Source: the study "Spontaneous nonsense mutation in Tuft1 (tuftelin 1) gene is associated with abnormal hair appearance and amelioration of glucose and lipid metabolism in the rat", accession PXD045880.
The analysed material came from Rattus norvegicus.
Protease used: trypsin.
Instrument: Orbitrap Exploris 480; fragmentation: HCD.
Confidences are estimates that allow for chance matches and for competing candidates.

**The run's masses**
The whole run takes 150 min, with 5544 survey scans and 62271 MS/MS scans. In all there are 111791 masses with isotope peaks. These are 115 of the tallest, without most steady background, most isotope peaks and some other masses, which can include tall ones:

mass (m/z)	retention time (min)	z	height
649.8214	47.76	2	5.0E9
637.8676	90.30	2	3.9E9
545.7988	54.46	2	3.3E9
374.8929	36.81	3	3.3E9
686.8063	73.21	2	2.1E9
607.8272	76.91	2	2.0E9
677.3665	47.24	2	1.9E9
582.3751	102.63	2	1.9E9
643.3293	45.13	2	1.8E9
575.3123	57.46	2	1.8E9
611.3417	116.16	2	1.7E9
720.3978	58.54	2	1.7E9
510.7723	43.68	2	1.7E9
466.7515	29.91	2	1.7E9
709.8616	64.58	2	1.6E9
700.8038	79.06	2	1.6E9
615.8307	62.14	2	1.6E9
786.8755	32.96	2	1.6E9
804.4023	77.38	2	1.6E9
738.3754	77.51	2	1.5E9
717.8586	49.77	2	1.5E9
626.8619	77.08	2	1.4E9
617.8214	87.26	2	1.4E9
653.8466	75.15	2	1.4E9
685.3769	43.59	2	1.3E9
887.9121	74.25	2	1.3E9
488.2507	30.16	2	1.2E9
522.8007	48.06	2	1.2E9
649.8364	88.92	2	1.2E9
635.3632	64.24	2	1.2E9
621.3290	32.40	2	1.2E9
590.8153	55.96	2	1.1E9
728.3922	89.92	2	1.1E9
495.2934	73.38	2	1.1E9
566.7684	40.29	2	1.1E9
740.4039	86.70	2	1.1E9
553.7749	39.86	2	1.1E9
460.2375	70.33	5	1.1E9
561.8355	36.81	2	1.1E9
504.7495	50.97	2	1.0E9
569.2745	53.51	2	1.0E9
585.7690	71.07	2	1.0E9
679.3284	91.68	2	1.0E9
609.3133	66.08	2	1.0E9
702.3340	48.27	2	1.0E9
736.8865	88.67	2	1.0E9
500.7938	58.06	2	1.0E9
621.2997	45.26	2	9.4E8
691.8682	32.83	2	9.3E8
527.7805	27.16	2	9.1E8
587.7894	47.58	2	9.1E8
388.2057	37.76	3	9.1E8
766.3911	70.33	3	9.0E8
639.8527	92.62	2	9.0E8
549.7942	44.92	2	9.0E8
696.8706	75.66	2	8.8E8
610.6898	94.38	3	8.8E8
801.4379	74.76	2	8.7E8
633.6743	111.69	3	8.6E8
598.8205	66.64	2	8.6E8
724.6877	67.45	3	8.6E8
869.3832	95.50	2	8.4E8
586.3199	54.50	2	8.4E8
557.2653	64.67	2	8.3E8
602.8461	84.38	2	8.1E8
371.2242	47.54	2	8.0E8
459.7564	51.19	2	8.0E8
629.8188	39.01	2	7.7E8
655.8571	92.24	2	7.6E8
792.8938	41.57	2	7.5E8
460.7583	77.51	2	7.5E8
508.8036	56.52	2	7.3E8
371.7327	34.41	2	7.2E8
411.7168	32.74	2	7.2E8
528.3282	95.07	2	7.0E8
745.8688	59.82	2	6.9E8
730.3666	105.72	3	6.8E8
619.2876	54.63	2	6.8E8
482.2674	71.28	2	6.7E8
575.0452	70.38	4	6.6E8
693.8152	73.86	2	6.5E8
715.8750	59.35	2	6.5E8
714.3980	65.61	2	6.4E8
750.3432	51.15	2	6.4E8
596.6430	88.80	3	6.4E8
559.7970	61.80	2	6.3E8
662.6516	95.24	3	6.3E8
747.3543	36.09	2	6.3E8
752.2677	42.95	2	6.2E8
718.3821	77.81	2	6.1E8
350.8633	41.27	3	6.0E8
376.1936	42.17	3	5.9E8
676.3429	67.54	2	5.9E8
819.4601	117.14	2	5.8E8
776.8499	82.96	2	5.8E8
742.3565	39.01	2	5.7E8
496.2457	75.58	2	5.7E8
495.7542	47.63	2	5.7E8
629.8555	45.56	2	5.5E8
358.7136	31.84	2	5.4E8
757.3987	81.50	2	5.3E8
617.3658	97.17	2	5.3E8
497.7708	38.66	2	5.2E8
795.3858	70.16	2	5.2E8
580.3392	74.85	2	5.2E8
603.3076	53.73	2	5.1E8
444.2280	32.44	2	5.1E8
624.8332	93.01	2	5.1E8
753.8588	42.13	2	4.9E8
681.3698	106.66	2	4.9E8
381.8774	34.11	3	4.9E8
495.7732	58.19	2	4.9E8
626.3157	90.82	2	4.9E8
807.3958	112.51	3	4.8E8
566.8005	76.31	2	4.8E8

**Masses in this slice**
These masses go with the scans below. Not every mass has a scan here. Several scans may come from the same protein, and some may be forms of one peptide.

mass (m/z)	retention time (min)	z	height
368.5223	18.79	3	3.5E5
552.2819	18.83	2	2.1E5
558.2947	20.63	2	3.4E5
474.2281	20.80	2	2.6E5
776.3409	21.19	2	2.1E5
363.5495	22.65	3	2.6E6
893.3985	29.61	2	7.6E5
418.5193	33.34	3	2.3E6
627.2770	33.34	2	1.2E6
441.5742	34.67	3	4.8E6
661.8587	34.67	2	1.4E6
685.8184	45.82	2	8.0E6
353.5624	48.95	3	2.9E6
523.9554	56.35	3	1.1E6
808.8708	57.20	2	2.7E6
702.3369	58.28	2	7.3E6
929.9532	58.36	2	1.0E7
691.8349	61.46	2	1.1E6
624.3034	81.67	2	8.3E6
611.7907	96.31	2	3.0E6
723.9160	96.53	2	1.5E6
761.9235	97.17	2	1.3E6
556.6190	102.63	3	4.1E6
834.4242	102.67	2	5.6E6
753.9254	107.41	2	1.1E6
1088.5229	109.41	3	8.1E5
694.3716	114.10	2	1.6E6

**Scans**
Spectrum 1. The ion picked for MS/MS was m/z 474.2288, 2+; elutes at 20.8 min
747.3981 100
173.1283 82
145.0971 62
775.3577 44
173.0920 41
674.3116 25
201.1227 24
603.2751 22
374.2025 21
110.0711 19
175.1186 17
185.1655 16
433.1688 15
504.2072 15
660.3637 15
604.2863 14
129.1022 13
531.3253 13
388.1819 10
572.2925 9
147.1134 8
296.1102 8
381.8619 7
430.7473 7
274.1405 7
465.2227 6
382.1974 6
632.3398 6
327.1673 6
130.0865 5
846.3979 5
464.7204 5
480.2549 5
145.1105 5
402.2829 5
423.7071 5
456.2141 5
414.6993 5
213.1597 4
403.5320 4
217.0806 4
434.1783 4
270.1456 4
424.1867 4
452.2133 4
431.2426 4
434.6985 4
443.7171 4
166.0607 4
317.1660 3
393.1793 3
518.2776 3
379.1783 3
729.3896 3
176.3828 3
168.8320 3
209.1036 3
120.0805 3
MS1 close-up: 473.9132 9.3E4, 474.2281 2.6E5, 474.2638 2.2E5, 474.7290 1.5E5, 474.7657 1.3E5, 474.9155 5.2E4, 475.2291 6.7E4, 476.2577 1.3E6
Ranked matches:
#1 TATAVAHC[+45.9877]K, 99%
Ions assigned:
- 147.1134: y1
- 296.1102: y2
- 433.1688: y3
- 504.2072: y4
- 603.2751: y5
- 674.3116: y6
- 775.3577: y7
- 388.1819: y7^2
- 846.3979: y8
- 423.7071: y8^2
- 173.0920: b2
- 274.1405: b3
- 129.1022: y1-H2O
- 130.0865: y1-NH3
- 379.1783: y7-H2O^2
- 414.6993: y8-H2O^2
- 327.1673: b4-H2O
- 145.0971: a2
- 465.2227: parent-H2O^2
- 209.1036: internal AH
- 110.0711: H immonium

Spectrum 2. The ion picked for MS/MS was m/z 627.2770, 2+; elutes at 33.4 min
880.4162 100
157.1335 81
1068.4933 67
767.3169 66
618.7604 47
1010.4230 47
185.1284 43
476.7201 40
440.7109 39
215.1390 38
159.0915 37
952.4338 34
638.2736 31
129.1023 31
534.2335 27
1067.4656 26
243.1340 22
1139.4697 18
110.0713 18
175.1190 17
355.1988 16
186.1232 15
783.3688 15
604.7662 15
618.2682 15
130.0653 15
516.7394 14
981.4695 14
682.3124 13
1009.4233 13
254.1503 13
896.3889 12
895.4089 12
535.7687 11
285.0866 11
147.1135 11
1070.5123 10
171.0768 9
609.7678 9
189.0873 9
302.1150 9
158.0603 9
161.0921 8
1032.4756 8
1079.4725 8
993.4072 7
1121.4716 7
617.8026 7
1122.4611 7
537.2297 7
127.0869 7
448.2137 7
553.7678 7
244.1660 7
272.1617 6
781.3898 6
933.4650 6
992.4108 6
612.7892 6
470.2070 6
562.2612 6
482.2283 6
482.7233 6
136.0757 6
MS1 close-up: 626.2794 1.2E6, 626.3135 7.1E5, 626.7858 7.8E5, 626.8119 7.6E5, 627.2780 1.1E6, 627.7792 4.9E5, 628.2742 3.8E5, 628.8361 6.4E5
Ranked matches:
#1 WDGKETNC[+45.9877]VR, 99%
Ions assigned:
- 175.1190: y1
- 537.2297: y4
- 638.2736: y5
- 767.3169: y6
- 895.4089: y7
- 448.2137: y7^2
- 952.4338: y8
- 476.7201: y8^2
- 1067.4656: y9
- 534.2335: y9^2
- 302.1150: b2
- 470.2070: b4-NH3
- 618.2682: parent-H2O^2
- 618.7604: parent-NH3^2
- 159.0915: W immonium

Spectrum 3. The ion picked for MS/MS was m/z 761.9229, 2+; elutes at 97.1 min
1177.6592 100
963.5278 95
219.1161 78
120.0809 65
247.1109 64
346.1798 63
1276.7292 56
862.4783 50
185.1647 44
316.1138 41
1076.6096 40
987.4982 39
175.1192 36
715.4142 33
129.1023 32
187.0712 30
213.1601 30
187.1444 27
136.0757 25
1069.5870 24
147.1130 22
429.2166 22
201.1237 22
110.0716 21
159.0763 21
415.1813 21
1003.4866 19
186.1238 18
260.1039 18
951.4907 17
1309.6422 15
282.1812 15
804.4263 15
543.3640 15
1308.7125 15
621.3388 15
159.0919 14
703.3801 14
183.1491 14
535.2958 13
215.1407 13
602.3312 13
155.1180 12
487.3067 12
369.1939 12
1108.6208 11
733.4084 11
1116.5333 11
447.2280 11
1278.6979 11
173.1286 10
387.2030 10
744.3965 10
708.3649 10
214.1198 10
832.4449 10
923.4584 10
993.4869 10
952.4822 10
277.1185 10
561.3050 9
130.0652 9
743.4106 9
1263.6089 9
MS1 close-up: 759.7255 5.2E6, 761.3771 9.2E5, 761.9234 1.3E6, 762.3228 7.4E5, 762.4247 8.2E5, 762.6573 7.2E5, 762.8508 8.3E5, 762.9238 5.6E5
Ranked matches:
#1 M[+15.9949]VVTLTFGDVVAVR, 99%
Ions assigned:
- 175.1192: y1
- 543.3640: y5
- 715.4142: y7
- 862.4783: y8
- 963.5278: y9
- 1076.6096: y10
- 1177.6592: y11
- 1276.7292: y12
- 247.1109: b2
- 346.1798: b3
- 447.2280: b4
- 282.1812: b3-CH4SO
- 429.2166: b4-H2O
- 219.1161: a2
- 173.1286: internal VT-CO
- 187.1444: internal TL-CO
- 201.1237: internal VT
- 215.1407: internal TL
- 120.0809: F immonium

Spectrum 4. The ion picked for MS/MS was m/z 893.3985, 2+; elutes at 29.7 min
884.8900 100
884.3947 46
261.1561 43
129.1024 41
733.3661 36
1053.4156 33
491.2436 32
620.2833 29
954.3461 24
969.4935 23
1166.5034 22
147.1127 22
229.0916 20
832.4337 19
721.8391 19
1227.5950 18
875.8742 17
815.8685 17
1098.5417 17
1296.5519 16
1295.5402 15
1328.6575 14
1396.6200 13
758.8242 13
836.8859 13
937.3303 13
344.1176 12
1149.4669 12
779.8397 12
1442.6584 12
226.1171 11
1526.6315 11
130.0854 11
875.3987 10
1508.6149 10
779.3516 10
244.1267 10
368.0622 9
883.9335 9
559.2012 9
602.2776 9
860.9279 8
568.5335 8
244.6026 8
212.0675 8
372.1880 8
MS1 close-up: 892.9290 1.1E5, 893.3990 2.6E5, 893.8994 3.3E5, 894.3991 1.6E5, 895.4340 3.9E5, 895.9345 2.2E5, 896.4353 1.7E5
Ranked matches:
#1 NNDNTEEHVLETENK, 99%
Ions assigned:
- 147.1127: y1
- 261.1561: y2
- 491.2436: y4
- 620.2833: y5
- 733.3661: y6
- 832.4337: y7
- 969.4935: y8
- 1098.5417: y9
- 1227.5950: y10
- 1442.6584: y12
- 721.8391: y12^2
- 779.3516: y13^2
- 229.0916: b2
- 344.1176: b3
- 559.2012: b5
- 954.3461: b8
- 1053.4156: b9
- 1166.5034: b10
- 1295.5402: b11
- 129.1024: y1-H2O
- 130.0854: y1-NH3
- 244.1267: y2-NH3
- 372.1880: y3-H2O
- 602.2776: y5-H2O
- 212.0675: b2-NH3
- 937.3303: b8-NH3
- 1149.4669: b10-NH3
- 1508.6149: b13-NH3
- 884.3947: parent-H2O^2
- 884.8900: parent-NH3^2
- 1296.5519: b11 M+1

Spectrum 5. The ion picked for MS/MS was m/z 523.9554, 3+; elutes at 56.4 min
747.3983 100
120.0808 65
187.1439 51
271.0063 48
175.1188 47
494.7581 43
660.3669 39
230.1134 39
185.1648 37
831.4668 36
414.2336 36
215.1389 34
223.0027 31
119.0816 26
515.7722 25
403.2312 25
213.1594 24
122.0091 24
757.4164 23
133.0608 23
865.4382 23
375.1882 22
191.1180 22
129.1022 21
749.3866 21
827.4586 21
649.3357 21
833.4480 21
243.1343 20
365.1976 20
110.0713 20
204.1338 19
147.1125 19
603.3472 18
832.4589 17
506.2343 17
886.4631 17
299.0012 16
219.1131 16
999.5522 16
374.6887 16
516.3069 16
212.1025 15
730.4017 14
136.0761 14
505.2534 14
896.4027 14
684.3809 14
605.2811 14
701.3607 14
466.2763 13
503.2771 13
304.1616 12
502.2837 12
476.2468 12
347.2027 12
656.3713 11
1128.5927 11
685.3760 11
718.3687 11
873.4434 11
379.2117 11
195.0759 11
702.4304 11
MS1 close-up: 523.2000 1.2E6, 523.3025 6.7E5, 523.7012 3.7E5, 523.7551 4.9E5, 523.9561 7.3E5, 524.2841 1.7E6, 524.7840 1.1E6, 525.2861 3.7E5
Ranked matches:
#1 TQVLELETSLHTAK, 90%
Ions assigned:
- 147.1125: y1
- 656.3713: y6
- 757.4164: y7
- 379.2117: y7^2
- 886.4631: y8
- 999.5522: y9
- 1128.5927: y10
- 230.1134: b2
- 684.3809: b6
- 129.1022: y1-H2O
- 212.1025: b2-H2O
- 110.0713: H immonium
Probably co-isolated: C[+45.9877]C[+45.9877]SGSLVER/2 at m/z 523.20, with y1 175.1188, b2 299.0012, y2 304.1616, y3 403.2312, y5 603.3472, y6 660.3669, y7 747.3983

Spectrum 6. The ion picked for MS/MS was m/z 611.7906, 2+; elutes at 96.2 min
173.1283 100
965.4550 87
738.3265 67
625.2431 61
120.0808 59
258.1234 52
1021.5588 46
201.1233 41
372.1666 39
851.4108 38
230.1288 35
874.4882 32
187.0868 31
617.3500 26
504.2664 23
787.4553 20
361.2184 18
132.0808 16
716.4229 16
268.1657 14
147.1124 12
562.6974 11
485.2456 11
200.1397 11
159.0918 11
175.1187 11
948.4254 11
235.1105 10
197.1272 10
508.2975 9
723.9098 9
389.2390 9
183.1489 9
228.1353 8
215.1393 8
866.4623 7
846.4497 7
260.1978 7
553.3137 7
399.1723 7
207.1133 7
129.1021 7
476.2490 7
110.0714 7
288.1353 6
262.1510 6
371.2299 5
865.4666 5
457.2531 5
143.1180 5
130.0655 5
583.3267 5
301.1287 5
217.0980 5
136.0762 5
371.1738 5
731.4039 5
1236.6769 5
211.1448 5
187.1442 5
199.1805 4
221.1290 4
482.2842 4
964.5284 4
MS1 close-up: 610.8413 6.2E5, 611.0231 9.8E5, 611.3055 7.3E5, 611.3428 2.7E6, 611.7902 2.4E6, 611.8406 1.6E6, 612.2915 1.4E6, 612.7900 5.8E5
Ranked matches:
#1 AWNLIC[+45.9877]DVSR, 99%
Ions assigned:
- 175.1187: y1
- 262.1510: y2
- 361.2184: y3
- 476.2490: y4
- 625.2431: y5
- 738.3265: y6
- 851.4108: y7
- 965.4550: y8
- 258.1234: b2
- 372.1666: b3
- 485.2456: b4
- 948.4254: y8-NH3
- 230.1288: a2
- 457.2531: a4
- 200.1397: internal NL-CO
- 228.1353: internal NL
- 301.1287: internal WN
- 159.0918: W immonium
Probably co-isolated: SIFSAVLDELK/2 at m/z 611.34, with y1 147.1124, b2 201.1233, y2 260.1978, y3 389.2390, y4 504.2664, y5 617.3500, y6 716.4229, y7 787.4553, y8 874.4882, y9 1021.5588

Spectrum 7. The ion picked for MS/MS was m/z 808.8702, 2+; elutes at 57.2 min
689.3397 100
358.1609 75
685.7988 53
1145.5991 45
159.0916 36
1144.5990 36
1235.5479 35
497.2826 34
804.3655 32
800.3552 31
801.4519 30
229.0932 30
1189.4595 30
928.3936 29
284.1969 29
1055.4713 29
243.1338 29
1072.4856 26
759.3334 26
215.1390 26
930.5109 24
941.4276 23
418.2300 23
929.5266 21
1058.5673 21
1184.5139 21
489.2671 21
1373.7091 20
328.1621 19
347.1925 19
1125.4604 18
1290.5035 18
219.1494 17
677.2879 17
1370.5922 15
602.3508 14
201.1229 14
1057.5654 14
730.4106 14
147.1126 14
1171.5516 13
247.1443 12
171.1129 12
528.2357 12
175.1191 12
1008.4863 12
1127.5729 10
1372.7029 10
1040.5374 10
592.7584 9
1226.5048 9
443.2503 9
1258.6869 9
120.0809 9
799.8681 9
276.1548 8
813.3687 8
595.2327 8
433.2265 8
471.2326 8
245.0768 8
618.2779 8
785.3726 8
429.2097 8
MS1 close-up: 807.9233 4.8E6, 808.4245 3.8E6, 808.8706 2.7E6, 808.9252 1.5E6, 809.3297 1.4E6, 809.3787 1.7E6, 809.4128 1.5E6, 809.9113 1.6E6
Ranked matches:
#1 VFWENHDPTQGMR, 99%
Ions assigned:
- 175.1191: y1
- 689.3397: y6
- 804.3655: y7
- 941.4276: y8
- 1055.4713: y9
- 528.2357: y9^2
- 1184.5139: y10
- 592.7584: y10^2
- 1370.5922: y11
- 685.7988: y11^2
- 759.3334: y12^2
- 247.1443: b2
- 433.2265: b3
- 813.3687: b6
- 928.3936: b7
- 677.2879: y11-NH3^2
- 219.1494: a2
- 785.3726: a6
- 799.8681: parent-H2O^2
- 800.3552: parent-NH3^2
- 120.0809: F immonium
- 159.0916: W immonium
Probably co-isolated: IEDLSQQAQLAAAEK/2 at m/z 807.92, with y1 147.1126, b2 243.1338, y2 276.1548, y3 347.1925, b3 358.1609, y4 418.2300, y5 489.2671, y6 602.3508, y7 730.4106, y8 801.4519, y10 1057.5654, y11 1144.5990, y13 1372.7029

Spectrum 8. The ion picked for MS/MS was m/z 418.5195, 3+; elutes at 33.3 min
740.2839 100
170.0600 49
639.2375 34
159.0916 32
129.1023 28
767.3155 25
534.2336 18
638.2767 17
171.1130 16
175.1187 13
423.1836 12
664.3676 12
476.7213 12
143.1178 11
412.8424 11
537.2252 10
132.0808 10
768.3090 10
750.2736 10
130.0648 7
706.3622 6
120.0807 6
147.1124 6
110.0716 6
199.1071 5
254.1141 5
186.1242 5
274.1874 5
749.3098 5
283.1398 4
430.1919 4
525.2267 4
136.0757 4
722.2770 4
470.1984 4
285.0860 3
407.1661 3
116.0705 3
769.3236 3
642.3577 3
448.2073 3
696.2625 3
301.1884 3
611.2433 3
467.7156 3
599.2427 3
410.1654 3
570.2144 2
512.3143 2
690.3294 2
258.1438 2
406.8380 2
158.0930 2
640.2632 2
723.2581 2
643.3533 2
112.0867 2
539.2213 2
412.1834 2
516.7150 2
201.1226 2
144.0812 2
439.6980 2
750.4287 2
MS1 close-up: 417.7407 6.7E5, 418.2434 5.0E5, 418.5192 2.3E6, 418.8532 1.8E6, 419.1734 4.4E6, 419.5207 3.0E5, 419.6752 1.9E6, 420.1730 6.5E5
The same neutral mass as scan 2, at another charge and at about the same time. The peaks in common include that scan's y1, y4, y5, y6, y7^2, y8^2 and y9^2.
Ranked matches:
#1 WDGKETNC[+45.9877]VR, 99%
Ions assigned:
- 175.1187: y1
- 274.1874: y2
- 423.1836: y3
- 537.2252: y4
- 638.2767: y5
- 767.3155: y6
- 448.2073: y7^2
- 476.7213: y8^2
- 534.2336: y9^2
- 158.0930: y1-NH3
- 749.3098: y6-H2O
- 439.6980: y7-NH3^2
- 467.7156: y8-H2O^2
- 525.2267: y9-H2O^2
- 470.1984: b4-NH3
- 599.2427: b5-NH3
- 412.8424: parent-NH3^3
- 430.1919: internal DGKE
- 112.0867: R-NH3 immonium
- 159.0916: W immonium

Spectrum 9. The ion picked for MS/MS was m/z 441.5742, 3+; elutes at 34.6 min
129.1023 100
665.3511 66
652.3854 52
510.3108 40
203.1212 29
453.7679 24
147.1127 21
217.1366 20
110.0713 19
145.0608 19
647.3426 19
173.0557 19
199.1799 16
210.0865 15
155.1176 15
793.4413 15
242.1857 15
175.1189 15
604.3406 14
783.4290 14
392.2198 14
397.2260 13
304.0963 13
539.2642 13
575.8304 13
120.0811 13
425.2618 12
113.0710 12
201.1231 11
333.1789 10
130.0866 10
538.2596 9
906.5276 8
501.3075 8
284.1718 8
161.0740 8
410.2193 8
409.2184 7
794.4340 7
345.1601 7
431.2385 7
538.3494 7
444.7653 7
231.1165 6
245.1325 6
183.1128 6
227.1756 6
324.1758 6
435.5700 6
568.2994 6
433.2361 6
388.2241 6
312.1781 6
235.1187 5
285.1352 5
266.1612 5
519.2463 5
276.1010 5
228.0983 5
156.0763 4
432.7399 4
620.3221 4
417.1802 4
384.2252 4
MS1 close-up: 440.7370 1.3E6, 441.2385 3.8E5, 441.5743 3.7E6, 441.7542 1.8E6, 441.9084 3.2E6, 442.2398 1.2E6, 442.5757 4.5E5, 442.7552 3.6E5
Ranked matches:
#1 SGGSQLKSFGQVK, 99%
Ions assigned:
- 147.1127: y1
- 665.3511: y6
- 333.1789: y6^2
- 793.4413: y7
- 397.2260: y7^2
- 906.5276: y8
- 453.7679: y8^2
- 145.0608: b2
- 539.2642: b11^2
- 130.0866: y1-NH3
- 647.3426: y6-H2O
- 324.1758: y6-H2O^2
- 388.2241: y7-H2O^2
- 444.7653: y8-H2O^2
- 435.5700: parent-H2O^3
- 120.0811: F immonium

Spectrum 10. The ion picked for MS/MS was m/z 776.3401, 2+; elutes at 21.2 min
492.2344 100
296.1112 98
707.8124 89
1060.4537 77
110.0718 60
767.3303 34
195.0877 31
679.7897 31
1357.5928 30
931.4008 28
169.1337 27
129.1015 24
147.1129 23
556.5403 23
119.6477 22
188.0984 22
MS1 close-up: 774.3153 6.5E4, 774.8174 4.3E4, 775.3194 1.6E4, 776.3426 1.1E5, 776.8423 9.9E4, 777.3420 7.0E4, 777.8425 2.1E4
Ranked matches:
#1 HGPHESSAQEPVC[+45.9877]K, 90%
Ions assigned:
- 147.1129: y1
- 296.1112: y2
- 492.2344: y4
- 1357.5928: y12
- 707.8124: y13^2
- 195.0877: b2
- 931.4008: b9
- 1060.4537: b10
- 129.1015: y1-H2O
- 767.3303: parent-H2O^2
- 110.0718: H immonium

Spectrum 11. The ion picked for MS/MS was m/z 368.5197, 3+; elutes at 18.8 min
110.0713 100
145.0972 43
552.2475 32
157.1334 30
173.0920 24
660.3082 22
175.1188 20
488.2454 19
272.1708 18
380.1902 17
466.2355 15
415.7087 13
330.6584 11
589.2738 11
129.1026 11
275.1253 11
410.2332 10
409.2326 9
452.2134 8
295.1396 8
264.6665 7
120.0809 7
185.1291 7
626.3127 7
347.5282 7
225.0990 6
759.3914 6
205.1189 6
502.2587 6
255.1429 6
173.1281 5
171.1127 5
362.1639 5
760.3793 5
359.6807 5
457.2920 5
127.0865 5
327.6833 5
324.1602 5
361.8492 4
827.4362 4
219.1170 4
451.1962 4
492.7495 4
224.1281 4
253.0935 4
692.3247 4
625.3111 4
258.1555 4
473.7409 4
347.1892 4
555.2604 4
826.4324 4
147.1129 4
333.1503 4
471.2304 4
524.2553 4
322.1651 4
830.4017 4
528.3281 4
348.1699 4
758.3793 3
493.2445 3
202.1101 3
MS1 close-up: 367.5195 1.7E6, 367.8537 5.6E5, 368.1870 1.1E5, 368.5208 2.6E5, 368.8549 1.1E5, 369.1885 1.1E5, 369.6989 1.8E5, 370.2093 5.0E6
Relative to scan 1, the neutral mass is about 156.09 Da heavier. The peaks in common include scan 1's b2. Shifted by that mass, divided by the ion's charge: scan 1's y2 to 452.2134 (y3 here), y3 to 589.2738 (y4 here), y4 to 660.3082 (y5 here), y6 to 830.4017 (y7 here), y7^2 to 466.2355 (y8^2 here).
Ranked matches:
#1 TATAVAHC[+45.9877]KR, 99%
Ions assigned:
- 175.1188: y1
- 452.2134: y3
- 589.2738: y4
- 295.1396: y4^2
- 660.3082: y5
- 330.6584: y5^2
- 380.1902: y6^2
- 830.4017: y7
- 415.7087: y7^2
- 466.2355: y8^2
- 173.0920: b2
- 492.7495: y9-H2O^2
- 493.2445: y9-NH3^2
- 145.0972: a2
- 171.1127: internal AV
- 110.0713: H immonium

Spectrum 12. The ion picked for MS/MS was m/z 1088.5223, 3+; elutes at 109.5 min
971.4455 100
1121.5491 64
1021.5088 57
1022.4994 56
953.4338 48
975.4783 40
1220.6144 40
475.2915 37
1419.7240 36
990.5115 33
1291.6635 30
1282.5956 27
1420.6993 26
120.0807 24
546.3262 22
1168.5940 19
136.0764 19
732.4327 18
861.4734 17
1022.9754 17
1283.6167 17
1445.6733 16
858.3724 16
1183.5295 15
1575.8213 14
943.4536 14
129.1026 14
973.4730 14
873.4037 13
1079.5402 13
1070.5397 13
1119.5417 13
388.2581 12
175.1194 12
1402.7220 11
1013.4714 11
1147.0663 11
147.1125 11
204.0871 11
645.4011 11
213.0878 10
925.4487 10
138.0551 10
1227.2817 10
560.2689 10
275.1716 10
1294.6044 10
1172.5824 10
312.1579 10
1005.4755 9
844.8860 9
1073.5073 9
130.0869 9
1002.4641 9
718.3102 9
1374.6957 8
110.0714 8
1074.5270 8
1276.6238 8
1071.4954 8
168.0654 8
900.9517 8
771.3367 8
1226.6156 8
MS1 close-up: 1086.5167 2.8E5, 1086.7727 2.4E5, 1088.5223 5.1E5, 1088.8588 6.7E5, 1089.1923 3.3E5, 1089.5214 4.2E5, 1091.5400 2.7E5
Ranked matches:
#1 HETSSQTSLPDVYNEGVQAVMEESVASLQK, 99%
Ions assigned:
- 147.1125: y1
- 275.1716: y2
- 388.2581: y3
- 475.2915: y4
- 546.3262: y5
- 645.4011: y6
- 732.4327: y7
- 861.4734: y8
- 990.5115: y9
- 1121.5491: y10
- 1220.6144: y11
- 1291.6635: y12
- 1419.7240: y13
- 1575.8213: y15
- 1147.0663: y21^2
- 771.3367: b7
- 858.3724: b8
- 971.4455: b9
- 1183.5295: b11
- 1282.5956: b12
- 1445.6733: b13
- 844.8860: b15^2
- 873.4037: b16^2
- 129.1026: y1-H2O
- 130.0869: y1-NH3
- 973.4730: y9-NH3
- 1402.7220: y13-NH3
- 900.9517: y17-H2O^2
- 953.4338: b9-H2O
- 1013.4714: b19-H2O^2
- 943.4536: a9
- 213.0878: internal PD
- 312.1579: internal PDV
- 718.3102: internal PDVYNE
- 110.0714: H immonium
- 136.0764: Y immonium

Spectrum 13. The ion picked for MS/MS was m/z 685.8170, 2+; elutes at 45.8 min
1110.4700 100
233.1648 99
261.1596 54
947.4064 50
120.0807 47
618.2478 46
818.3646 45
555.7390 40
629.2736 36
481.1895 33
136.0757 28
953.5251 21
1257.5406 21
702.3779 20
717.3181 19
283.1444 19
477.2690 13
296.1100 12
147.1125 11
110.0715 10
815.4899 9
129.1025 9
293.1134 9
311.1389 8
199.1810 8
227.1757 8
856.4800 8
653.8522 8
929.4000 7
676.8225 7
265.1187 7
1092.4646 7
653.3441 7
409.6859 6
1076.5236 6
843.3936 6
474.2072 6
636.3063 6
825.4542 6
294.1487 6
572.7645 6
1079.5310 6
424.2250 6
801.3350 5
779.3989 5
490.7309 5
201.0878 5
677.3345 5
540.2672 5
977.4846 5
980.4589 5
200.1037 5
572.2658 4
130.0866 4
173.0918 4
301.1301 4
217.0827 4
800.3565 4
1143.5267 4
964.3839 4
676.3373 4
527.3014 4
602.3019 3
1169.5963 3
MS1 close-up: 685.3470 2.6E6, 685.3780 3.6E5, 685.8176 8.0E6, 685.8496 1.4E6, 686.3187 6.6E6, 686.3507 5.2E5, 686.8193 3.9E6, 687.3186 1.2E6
Ranked matches:
#1 IFYETVHGQC[+45.9877]K, 99%
Ions assigned:
- 147.1125: y1
- 296.1100: y2
- 481.1895: y4
- 618.2478: y5
- 717.3181: y6
- 818.3646: y7
- 409.6859: y7^2
- 947.4064: y8
- 474.2072: y8^2
- 1110.4700: y9
- 555.7390: y9^2
- 1257.5406: y10
- 629.2736: y10^2
- 261.1596: b2
- 424.2250: b3
- 129.1025: y1-H2O
- 130.0866: y1-NH3
- 800.3565: y7-H2O
- 801.3350: y7-NH3
- 929.4000: y8-H2O
- 1092.4646: y9-H2O
- 636.3063: b5-H2O
- 233.1648: a2
- 265.1187: internal YE-CO
- 283.1444: internal FY-CO
- 293.1134: internal YE
- 311.1389: internal FY
- 110.0715: H immonium
- 120.0807: F immonium
- 136.0757: Y immonium

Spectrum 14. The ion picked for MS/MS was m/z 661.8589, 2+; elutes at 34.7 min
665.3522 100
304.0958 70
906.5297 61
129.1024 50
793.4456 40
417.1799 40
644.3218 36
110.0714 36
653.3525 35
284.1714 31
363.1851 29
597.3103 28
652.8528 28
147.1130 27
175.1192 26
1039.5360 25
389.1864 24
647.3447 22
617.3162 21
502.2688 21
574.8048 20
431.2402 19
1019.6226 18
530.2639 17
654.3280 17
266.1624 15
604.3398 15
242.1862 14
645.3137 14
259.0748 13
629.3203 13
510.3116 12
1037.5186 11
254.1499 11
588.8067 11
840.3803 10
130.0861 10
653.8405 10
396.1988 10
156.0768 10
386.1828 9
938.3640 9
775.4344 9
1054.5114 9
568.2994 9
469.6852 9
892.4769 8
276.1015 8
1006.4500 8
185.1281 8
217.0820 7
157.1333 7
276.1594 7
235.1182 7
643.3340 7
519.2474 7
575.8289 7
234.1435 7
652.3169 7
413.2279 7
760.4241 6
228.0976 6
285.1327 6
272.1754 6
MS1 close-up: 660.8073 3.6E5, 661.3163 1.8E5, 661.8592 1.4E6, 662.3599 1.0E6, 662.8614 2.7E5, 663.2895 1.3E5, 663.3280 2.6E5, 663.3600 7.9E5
Same neutral mass as scan 9, at another charge and at about the same time. Recurring here: scan 9's y1, y6, y7 and y8.
Ranked matches:
#1 SGGSQLKSFGQVK, 90%
Ions assigned:
- 147.1130: y1
- 665.3522: y6
- 793.4456: y7
- 906.5297: y8
- 417.1799: b5
- 530.2639: b6
- 588.8067: b12^2
- 129.1024: y1-H2O
- 130.0861: y1-NH3
- 647.3447: y6-H2O
- 775.4344: y7-H2O
- 652.8528: parent-H2O^2
- 653.3525: parent-NH3^2

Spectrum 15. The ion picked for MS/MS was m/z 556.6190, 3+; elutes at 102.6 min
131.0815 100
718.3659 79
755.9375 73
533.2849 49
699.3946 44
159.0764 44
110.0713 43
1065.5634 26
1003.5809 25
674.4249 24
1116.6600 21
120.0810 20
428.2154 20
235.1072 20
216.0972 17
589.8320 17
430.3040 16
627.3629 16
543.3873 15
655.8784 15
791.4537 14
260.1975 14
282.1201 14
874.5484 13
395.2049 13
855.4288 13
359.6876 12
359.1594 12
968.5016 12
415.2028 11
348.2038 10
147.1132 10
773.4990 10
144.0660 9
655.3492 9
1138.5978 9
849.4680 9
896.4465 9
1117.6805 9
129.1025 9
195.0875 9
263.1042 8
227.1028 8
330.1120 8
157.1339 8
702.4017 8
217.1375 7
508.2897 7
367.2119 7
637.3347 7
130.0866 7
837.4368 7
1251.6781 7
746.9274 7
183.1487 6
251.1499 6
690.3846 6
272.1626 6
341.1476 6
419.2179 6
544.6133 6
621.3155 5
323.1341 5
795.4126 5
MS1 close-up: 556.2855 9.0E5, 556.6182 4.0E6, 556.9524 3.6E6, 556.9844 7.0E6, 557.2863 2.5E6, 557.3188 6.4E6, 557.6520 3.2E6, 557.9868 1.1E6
Ranked matches:
#1 [+42.0106]-TTNMLPLHPYWPR, 99%
Ions assigned:
- 621.3155: y4
- 718.3659: y5
- 359.6876: y5^2
- 855.4288: y6
- 428.2154: y6^2
- 968.5016: y7
- 1065.5634: y8
- 533.2849: y8^2
- 589.8320: y9^2
- 655.3492: y10^2
- 144.0660: b1
- 359.1594: b3
- 227.1028: b2-H2O
- 341.1476: b3-H2O
- 795.4126: b7-H2O
- 348.2038: internal PLH
- 110.0713: H immonium
Probably co-isolated: SALSGHLETVMLGLLK/3 at m/z 556.98, with y1 147.1132, b2 159.0764, y2 260.1975, b3 272.1626, y4 430.3040, y5 543.3873, y6 674.4249, y7 773.4990, y8 874.5484, b9 896.4465, y9 1003.5809

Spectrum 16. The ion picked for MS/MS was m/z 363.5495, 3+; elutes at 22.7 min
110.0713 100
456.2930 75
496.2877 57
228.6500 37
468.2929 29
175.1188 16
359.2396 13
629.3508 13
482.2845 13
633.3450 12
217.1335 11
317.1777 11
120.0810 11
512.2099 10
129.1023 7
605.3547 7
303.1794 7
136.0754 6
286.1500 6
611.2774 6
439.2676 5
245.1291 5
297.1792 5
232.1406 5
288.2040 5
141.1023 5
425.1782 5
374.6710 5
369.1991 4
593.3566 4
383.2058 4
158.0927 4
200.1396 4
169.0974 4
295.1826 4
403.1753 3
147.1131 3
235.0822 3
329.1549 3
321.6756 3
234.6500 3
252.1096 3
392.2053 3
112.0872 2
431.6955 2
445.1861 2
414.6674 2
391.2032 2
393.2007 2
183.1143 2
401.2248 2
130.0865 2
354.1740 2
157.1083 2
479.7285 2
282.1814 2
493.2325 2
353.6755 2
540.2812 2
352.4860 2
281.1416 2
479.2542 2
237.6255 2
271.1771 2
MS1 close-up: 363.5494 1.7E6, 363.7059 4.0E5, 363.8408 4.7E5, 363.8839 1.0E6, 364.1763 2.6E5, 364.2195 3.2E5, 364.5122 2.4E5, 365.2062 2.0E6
Ranked matches:
#1 REPIHPALR, 99%
Ions assigned:
- 175.1188: y1
- 288.2040: y2
- 359.2396: y3
- 456.2930: y4
- 228.6500: y4^2
- 593.3566: y5
- 297.1792: y5^2
- 286.1500: b2
- 383.2058: b3
- 496.2877: b4
- 633.3450: b5
- 317.1777: b5^2
- 401.2248: b7^2
- 157.1083: y1-H2O
- 158.0927: y1-NH3
- 271.1771: y2-NH3
- 439.2676: y4-NH3
- 479.2542: b4-NH3
- 468.2929: a4
- 605.3547: a5
- 141.1023: internal PA-CO
- 169.0974: internal PA
- 282.1814: internal PAL
- 110.0713: H immonium
- 112.0872: R-NH3 immonium

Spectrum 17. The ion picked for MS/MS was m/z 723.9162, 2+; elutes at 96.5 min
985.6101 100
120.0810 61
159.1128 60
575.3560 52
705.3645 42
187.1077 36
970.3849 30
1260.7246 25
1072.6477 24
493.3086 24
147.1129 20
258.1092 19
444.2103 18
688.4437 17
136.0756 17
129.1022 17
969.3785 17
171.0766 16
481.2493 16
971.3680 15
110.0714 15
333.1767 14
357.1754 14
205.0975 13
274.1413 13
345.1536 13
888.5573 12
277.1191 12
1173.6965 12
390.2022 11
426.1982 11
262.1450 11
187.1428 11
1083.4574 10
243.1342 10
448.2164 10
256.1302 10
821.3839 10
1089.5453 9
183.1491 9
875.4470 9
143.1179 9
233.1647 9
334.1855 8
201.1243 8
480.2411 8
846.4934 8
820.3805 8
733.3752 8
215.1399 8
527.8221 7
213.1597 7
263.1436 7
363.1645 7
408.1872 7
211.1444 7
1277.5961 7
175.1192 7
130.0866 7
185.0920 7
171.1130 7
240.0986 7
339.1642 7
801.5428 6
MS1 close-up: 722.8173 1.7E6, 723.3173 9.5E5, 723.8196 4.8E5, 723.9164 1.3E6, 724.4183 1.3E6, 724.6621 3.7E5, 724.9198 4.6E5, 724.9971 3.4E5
Ranked matches:
#1 SVSTSPSILPAFLK, 99%
Ions assigned:
- 147.1129: y1
- 575.3560: y5
- 688.4437: y6
- 888.5573: y8
- 985.6101: y9
- 493.3086: y9^2
- 1072.6477: y10
- 1173.6965: y11
- 1260.7246: y12
- 187.1077: b2
- 274.1413: b3
- 129.1022: y1-H2O
- 130.0866: y1-NH3
- 527.8221: y10-H2O^2
- 256.1302: b3-H2O
- 357.1754: b4-H2O
- 444.2103: b5-H2O
- 159.1128: a2
- 183.1491: internal LP-CO
- 185.0920: internal SP
- 201.1243: internal SI
- 211.1444: internal LP
- 120.0810: F immonium
Probably co-isolated: FGGTIC[+45.9877]SGDIWDK/2 at m/z 722.82, with b2 205.0975, b4 363.1645, y3 448.2164, y7 820.3805, y8 969.3785

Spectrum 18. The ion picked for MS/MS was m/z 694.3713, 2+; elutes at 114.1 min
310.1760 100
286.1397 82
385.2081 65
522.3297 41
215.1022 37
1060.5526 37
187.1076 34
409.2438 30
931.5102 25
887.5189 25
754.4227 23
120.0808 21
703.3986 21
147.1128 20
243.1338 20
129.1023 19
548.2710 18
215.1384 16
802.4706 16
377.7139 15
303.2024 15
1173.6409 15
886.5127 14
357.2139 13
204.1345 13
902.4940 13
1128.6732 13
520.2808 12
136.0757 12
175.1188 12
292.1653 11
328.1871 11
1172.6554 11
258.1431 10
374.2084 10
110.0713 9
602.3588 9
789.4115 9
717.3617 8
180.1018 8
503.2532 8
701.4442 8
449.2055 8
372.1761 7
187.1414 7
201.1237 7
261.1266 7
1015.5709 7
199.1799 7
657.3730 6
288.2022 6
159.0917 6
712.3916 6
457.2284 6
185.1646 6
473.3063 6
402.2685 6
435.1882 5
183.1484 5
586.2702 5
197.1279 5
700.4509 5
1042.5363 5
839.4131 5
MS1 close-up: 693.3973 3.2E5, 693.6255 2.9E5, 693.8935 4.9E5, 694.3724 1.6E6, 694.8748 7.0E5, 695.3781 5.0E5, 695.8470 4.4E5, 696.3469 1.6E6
Ranked matches:
#1 DVIEEVTEAVVGK, 99%
Ions assigned:
- 147.1128: y1
- 204.1345: y2
- 303.2024: y3
- 402.2685: y4
- 473.3063: y5
- 602.3588: y6
- 703.3986: y7
- 802.4706: y8
- 931.5102: y9
- 1060.5526: y10
- 1173.6409: y11
- 215.1022: b2
- 328.1871: b3
- 457.2284: b4
- 586.2702: b5
- 129.1023: y1-H2O
- 1042.5363: y10-H2O
- 310.1760: b3-H2O
- 187.1076: a2
- 372.1761: internal IEE

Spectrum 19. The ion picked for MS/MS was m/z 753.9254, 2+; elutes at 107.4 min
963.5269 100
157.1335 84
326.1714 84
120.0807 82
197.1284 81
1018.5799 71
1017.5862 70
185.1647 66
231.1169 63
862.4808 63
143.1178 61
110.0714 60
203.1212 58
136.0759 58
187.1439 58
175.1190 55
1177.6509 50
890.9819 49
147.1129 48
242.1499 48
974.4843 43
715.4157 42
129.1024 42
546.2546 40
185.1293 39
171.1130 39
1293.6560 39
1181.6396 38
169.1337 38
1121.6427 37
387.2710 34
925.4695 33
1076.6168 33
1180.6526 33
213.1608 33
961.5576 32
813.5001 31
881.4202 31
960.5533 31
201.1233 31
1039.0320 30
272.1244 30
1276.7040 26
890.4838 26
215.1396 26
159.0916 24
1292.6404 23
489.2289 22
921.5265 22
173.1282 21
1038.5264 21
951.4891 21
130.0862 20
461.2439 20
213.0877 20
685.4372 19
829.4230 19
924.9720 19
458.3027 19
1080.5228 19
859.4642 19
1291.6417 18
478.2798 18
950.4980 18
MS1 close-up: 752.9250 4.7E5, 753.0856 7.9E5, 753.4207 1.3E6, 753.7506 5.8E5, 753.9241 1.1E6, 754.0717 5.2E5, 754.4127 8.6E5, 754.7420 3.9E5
Against scan 3, this peptide measures about 16.00 Da lighter. Shared peaks include that scan's y1, y7, y8, y9, y10, y11 and y12. Shifted by that mass: that scan's b2 to 231.1169.
Ranked matches:
#1 MVVTLTFGDVVAVR, 99%
Ions assigned:
- 175.1190: y1
- 715.4157: y7
- 862.4808: y8
- 963.5269: y9
- 1076.6168: y10
- 1177.6509: y11
- 1276.7040: y12
- 231.1169: b2
- 203.1212: a2
- 272.1244: internal GDV
- 120.0807: F immonium

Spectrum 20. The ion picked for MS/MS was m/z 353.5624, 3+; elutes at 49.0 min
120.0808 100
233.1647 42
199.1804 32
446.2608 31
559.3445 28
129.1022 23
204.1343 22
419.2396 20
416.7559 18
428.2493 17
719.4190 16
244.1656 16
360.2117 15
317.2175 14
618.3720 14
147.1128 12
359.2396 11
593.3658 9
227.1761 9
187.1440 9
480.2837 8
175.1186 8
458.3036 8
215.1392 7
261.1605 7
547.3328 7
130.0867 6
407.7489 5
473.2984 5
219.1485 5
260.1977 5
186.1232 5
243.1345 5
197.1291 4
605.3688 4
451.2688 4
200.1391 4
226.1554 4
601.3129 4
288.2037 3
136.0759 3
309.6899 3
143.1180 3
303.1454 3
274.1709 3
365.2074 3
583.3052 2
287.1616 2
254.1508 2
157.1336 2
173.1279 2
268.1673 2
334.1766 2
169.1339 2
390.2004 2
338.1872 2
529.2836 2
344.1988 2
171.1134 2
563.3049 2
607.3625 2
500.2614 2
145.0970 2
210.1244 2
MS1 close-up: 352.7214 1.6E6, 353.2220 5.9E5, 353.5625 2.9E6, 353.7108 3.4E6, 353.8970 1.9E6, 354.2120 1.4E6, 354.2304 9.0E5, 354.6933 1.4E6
Ranked matches:
#1 IILTAKPFR, 99%
Ions assigned:
- 175.1186: y1
- 419.2396: y3
- 210.1244: y3^2
- 547.3328: y4
- 274.1709: y4^2
- 618.3720: y5
- 309.6899: y5^2
- 719.4190: y6
- 360.2117: y6^2
- 416.7559: y7^2
- 473.2984: y8^2
- 227.1761: b2
- 407.7489: y7-H2O^2
- 199.1804: a2
- 187.1440: internal LT-CO
- 197.1291: internal LT-H2O
- 200.1391: internal AK
- 215.1392: internal LT
- 226.1554: internal KP
- 120.0808: F immonium

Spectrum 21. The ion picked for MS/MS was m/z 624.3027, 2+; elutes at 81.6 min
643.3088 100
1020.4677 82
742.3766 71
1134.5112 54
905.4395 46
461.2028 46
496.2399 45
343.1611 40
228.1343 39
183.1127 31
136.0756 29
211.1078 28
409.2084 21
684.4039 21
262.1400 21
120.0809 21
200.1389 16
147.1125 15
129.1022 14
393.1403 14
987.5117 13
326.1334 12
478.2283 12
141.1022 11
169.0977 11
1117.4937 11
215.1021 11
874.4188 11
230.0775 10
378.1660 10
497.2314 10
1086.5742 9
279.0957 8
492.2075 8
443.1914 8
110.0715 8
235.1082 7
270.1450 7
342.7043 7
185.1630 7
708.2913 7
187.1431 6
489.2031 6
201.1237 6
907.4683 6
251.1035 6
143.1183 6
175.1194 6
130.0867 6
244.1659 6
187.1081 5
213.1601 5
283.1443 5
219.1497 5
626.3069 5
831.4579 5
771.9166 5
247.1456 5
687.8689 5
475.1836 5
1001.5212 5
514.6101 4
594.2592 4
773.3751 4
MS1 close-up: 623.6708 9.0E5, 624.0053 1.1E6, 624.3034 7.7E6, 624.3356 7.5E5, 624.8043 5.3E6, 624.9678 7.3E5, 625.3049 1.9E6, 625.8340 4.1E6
Ranked matches:
#1 LNDYVFSFDK, 99%
Ions assigned:
- 147.1125: y1
- 262.1400: y2
- 409.2084: y3
- 496.2399: y4
- 643.3088: y5
- 742.3766: y6
- 905.4395: y7
- 1020.4677: y8
- 1134.5112: y9
- 228.1343: b2
- 343.1611: b3
- 129.1022: y1-H2O
- 130.0867: y1-NH3
- 478.2283: y4-H2O
- 1117.4937: y9-NH3
- 211.1078: b2-NH3
- 326.1334: b3-NH3
- 489.2031: b4-NH3
- 200.1389: a2
- 219.1497: internal VF-CO
- 230.0775: internal ND
- 235.1082: internal FS
- 247.1456: internal VF
- 251.1035: internal DY-CO
- 279.0957: internal DY
- 378.1660: internal DYV
- 393.1403: internal NDY
- 492.2075: internal NDYV
- 120.0809: F immonium
- 136.0756: Y immonium

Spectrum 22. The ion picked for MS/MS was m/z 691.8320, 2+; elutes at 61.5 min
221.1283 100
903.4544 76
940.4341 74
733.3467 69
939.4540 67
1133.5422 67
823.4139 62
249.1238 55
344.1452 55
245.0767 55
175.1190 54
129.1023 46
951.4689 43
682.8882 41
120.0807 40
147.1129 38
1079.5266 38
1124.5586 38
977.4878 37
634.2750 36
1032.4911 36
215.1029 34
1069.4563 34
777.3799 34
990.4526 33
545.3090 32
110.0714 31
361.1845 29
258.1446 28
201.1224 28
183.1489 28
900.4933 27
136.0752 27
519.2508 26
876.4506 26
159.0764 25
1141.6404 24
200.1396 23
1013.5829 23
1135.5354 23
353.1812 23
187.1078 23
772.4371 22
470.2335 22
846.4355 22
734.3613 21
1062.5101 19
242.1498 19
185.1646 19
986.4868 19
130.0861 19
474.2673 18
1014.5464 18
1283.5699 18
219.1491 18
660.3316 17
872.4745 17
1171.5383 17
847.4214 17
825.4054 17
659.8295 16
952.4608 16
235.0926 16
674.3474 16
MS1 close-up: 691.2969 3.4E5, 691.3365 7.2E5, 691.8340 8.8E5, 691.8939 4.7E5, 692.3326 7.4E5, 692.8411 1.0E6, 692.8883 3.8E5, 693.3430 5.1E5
Ranked matches:
#1 VGM[+15.9949]QQMFALGER, 98%
Ions assigned:
- 175.1190: y1
- 361.1845: y3
- 474.2673: y4
- 545.3090: y5
- 823.4139: y7
- 951.4689: y8
- 1079.5266: y9
- 1283.5699: y11
- 1062.5101: y9-NH3
- 129.1023: a2
- 659.8295: parent-CH4SO^2
- 120.0807: F immonium
- 660.3316: parent-CH4SO^2 M+1
Probably co-isolated: TFTEGIVDATGDR/2 at m/z 691.33, with b2 249.1238, y5 519.2508, y6 634.2750, y7 733.3467, y8 846.4355, y9 903.4544, y10 1032.4911, y11 1133.5422

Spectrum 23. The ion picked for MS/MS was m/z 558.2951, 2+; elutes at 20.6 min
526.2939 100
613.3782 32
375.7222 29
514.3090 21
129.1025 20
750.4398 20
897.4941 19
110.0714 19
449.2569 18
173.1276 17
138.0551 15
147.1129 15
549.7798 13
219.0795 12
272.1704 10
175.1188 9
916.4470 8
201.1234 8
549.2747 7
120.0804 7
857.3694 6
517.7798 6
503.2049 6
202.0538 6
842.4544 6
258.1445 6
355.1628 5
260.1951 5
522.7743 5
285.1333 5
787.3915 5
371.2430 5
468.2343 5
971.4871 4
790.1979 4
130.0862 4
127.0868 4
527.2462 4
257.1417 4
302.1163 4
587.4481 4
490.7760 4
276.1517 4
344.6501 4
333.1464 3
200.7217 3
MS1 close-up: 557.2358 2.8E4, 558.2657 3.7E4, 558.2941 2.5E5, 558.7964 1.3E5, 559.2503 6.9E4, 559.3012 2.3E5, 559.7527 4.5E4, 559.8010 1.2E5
Ranked matches:
#1 AM[+15.9949]FHVNKPR, 99%
Ions assigned:
- 175.1188: y1
- 272.1704: y2
- 514.3090: y4
- 613.3782: y5
- 750.4398: y6
- 375.7222: y6^2
- 449.2569: y7^2
- 522.7743: y8^2
- 219.0795: b2
- 503.2049: b4
- 490.7760: y8-CH4SO^2
- 526.2939: parent-CH4SO^2
- 549.7798: parent-NH3^2
- 257.1417: internal FH-CO
- 285.1333: internal FH
- 110.0714: H immonium
- 120.0804: F immonium

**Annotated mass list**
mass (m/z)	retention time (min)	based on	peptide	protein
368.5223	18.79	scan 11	TATAVAHC[+45.9877]KR	Rps16
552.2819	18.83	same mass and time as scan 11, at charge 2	TATAVAHC[+45.9877]KR	Rps16
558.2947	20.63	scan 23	AM[+15.9949]FHVNKPR	Fetub
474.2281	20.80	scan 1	TATAVAHC[+45.9877]K	Rps16
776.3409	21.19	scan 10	HGPHESSAQEPVC[+45.9877]K	Golgb1
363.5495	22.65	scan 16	REPIHPALR	Sigirr
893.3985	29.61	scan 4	NNDNTEEHVLETENK	Bcap29
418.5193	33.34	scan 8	WDGKETNC[+45.9877]VR	Fabp7
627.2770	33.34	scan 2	WDGKETNC[+45.9877]VR	Fabp7
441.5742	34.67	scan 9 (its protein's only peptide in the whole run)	SGGSQLKSFGQVK	Svs2 (rests on one peptide)
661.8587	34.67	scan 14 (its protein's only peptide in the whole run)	SGGSQLKSFGQVK	Svs2 (rests on one peptide)
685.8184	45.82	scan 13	IFYETVHGQC[+45.9877]K	Fetub
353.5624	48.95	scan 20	IILTAKPFR	Ganab
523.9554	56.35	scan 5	TQVLELETSLHTAK	Golgb1
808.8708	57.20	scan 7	VFWENHDPTQGMR	Msra
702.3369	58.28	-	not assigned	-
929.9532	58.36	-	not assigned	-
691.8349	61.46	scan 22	VGM[+15.9949]QQMFALGER	Acp6
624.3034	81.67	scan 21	LNDYVFSFDK	Rars1
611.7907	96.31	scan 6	AWNLIC[+45.9877]DVSR	Rars1
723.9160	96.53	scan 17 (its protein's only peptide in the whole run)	SVSTSPSILPAFLK	Gprin3 (rests on one peptide)
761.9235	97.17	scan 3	M[+15.9949]VVTLTFGDVVAVR	Fabp7
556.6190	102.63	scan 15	[+42.0106]-TTNMLPLHPYWPR	Ebp
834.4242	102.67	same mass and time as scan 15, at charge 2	[+42.0106]-TTNMLPLHPYWPR	Ebp
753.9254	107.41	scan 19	MVVTLTFGDVVAVR	Fabp7
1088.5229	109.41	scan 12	HETSSQTSLPDVYNEGVQAVMEESVASLQK	Golgb1
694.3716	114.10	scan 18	DVIEEVTEAVVGK	Golgb1

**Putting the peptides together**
- Scans 1 and 11: 2 peptides of Small ribosomal subunit protein uS9 (Rps16, P62250). These scans cover residues 18-27 of its 146 residues.
- Scans 2, 3, 8 and 19: 2 peptides of Fatty acid-binding protein, brain (Fabp7, P55051). These scans cover residues 98-107 and 114-127 of its 132 residues.
- Scans 5, 10, 12 and 18: 4 peptides of Golgin B1 (Golgb1, G3V6A8). These scans cover residues 445-474, 683-696, 952-965 and 1761-1773 of its 3228 residues.
- Scans 6 and 21: 2 peptides of Arginine--tRNA ligase, cytoplasmic (Rars1, P40329). These scans cover residues 307-316 and 513-522 of its 660 residues.
- Scans 13 and 23: 2 peptides of Fetuin-B (Fetub, Q9QX79). These scans cover residues 111-130 of its 378 residues.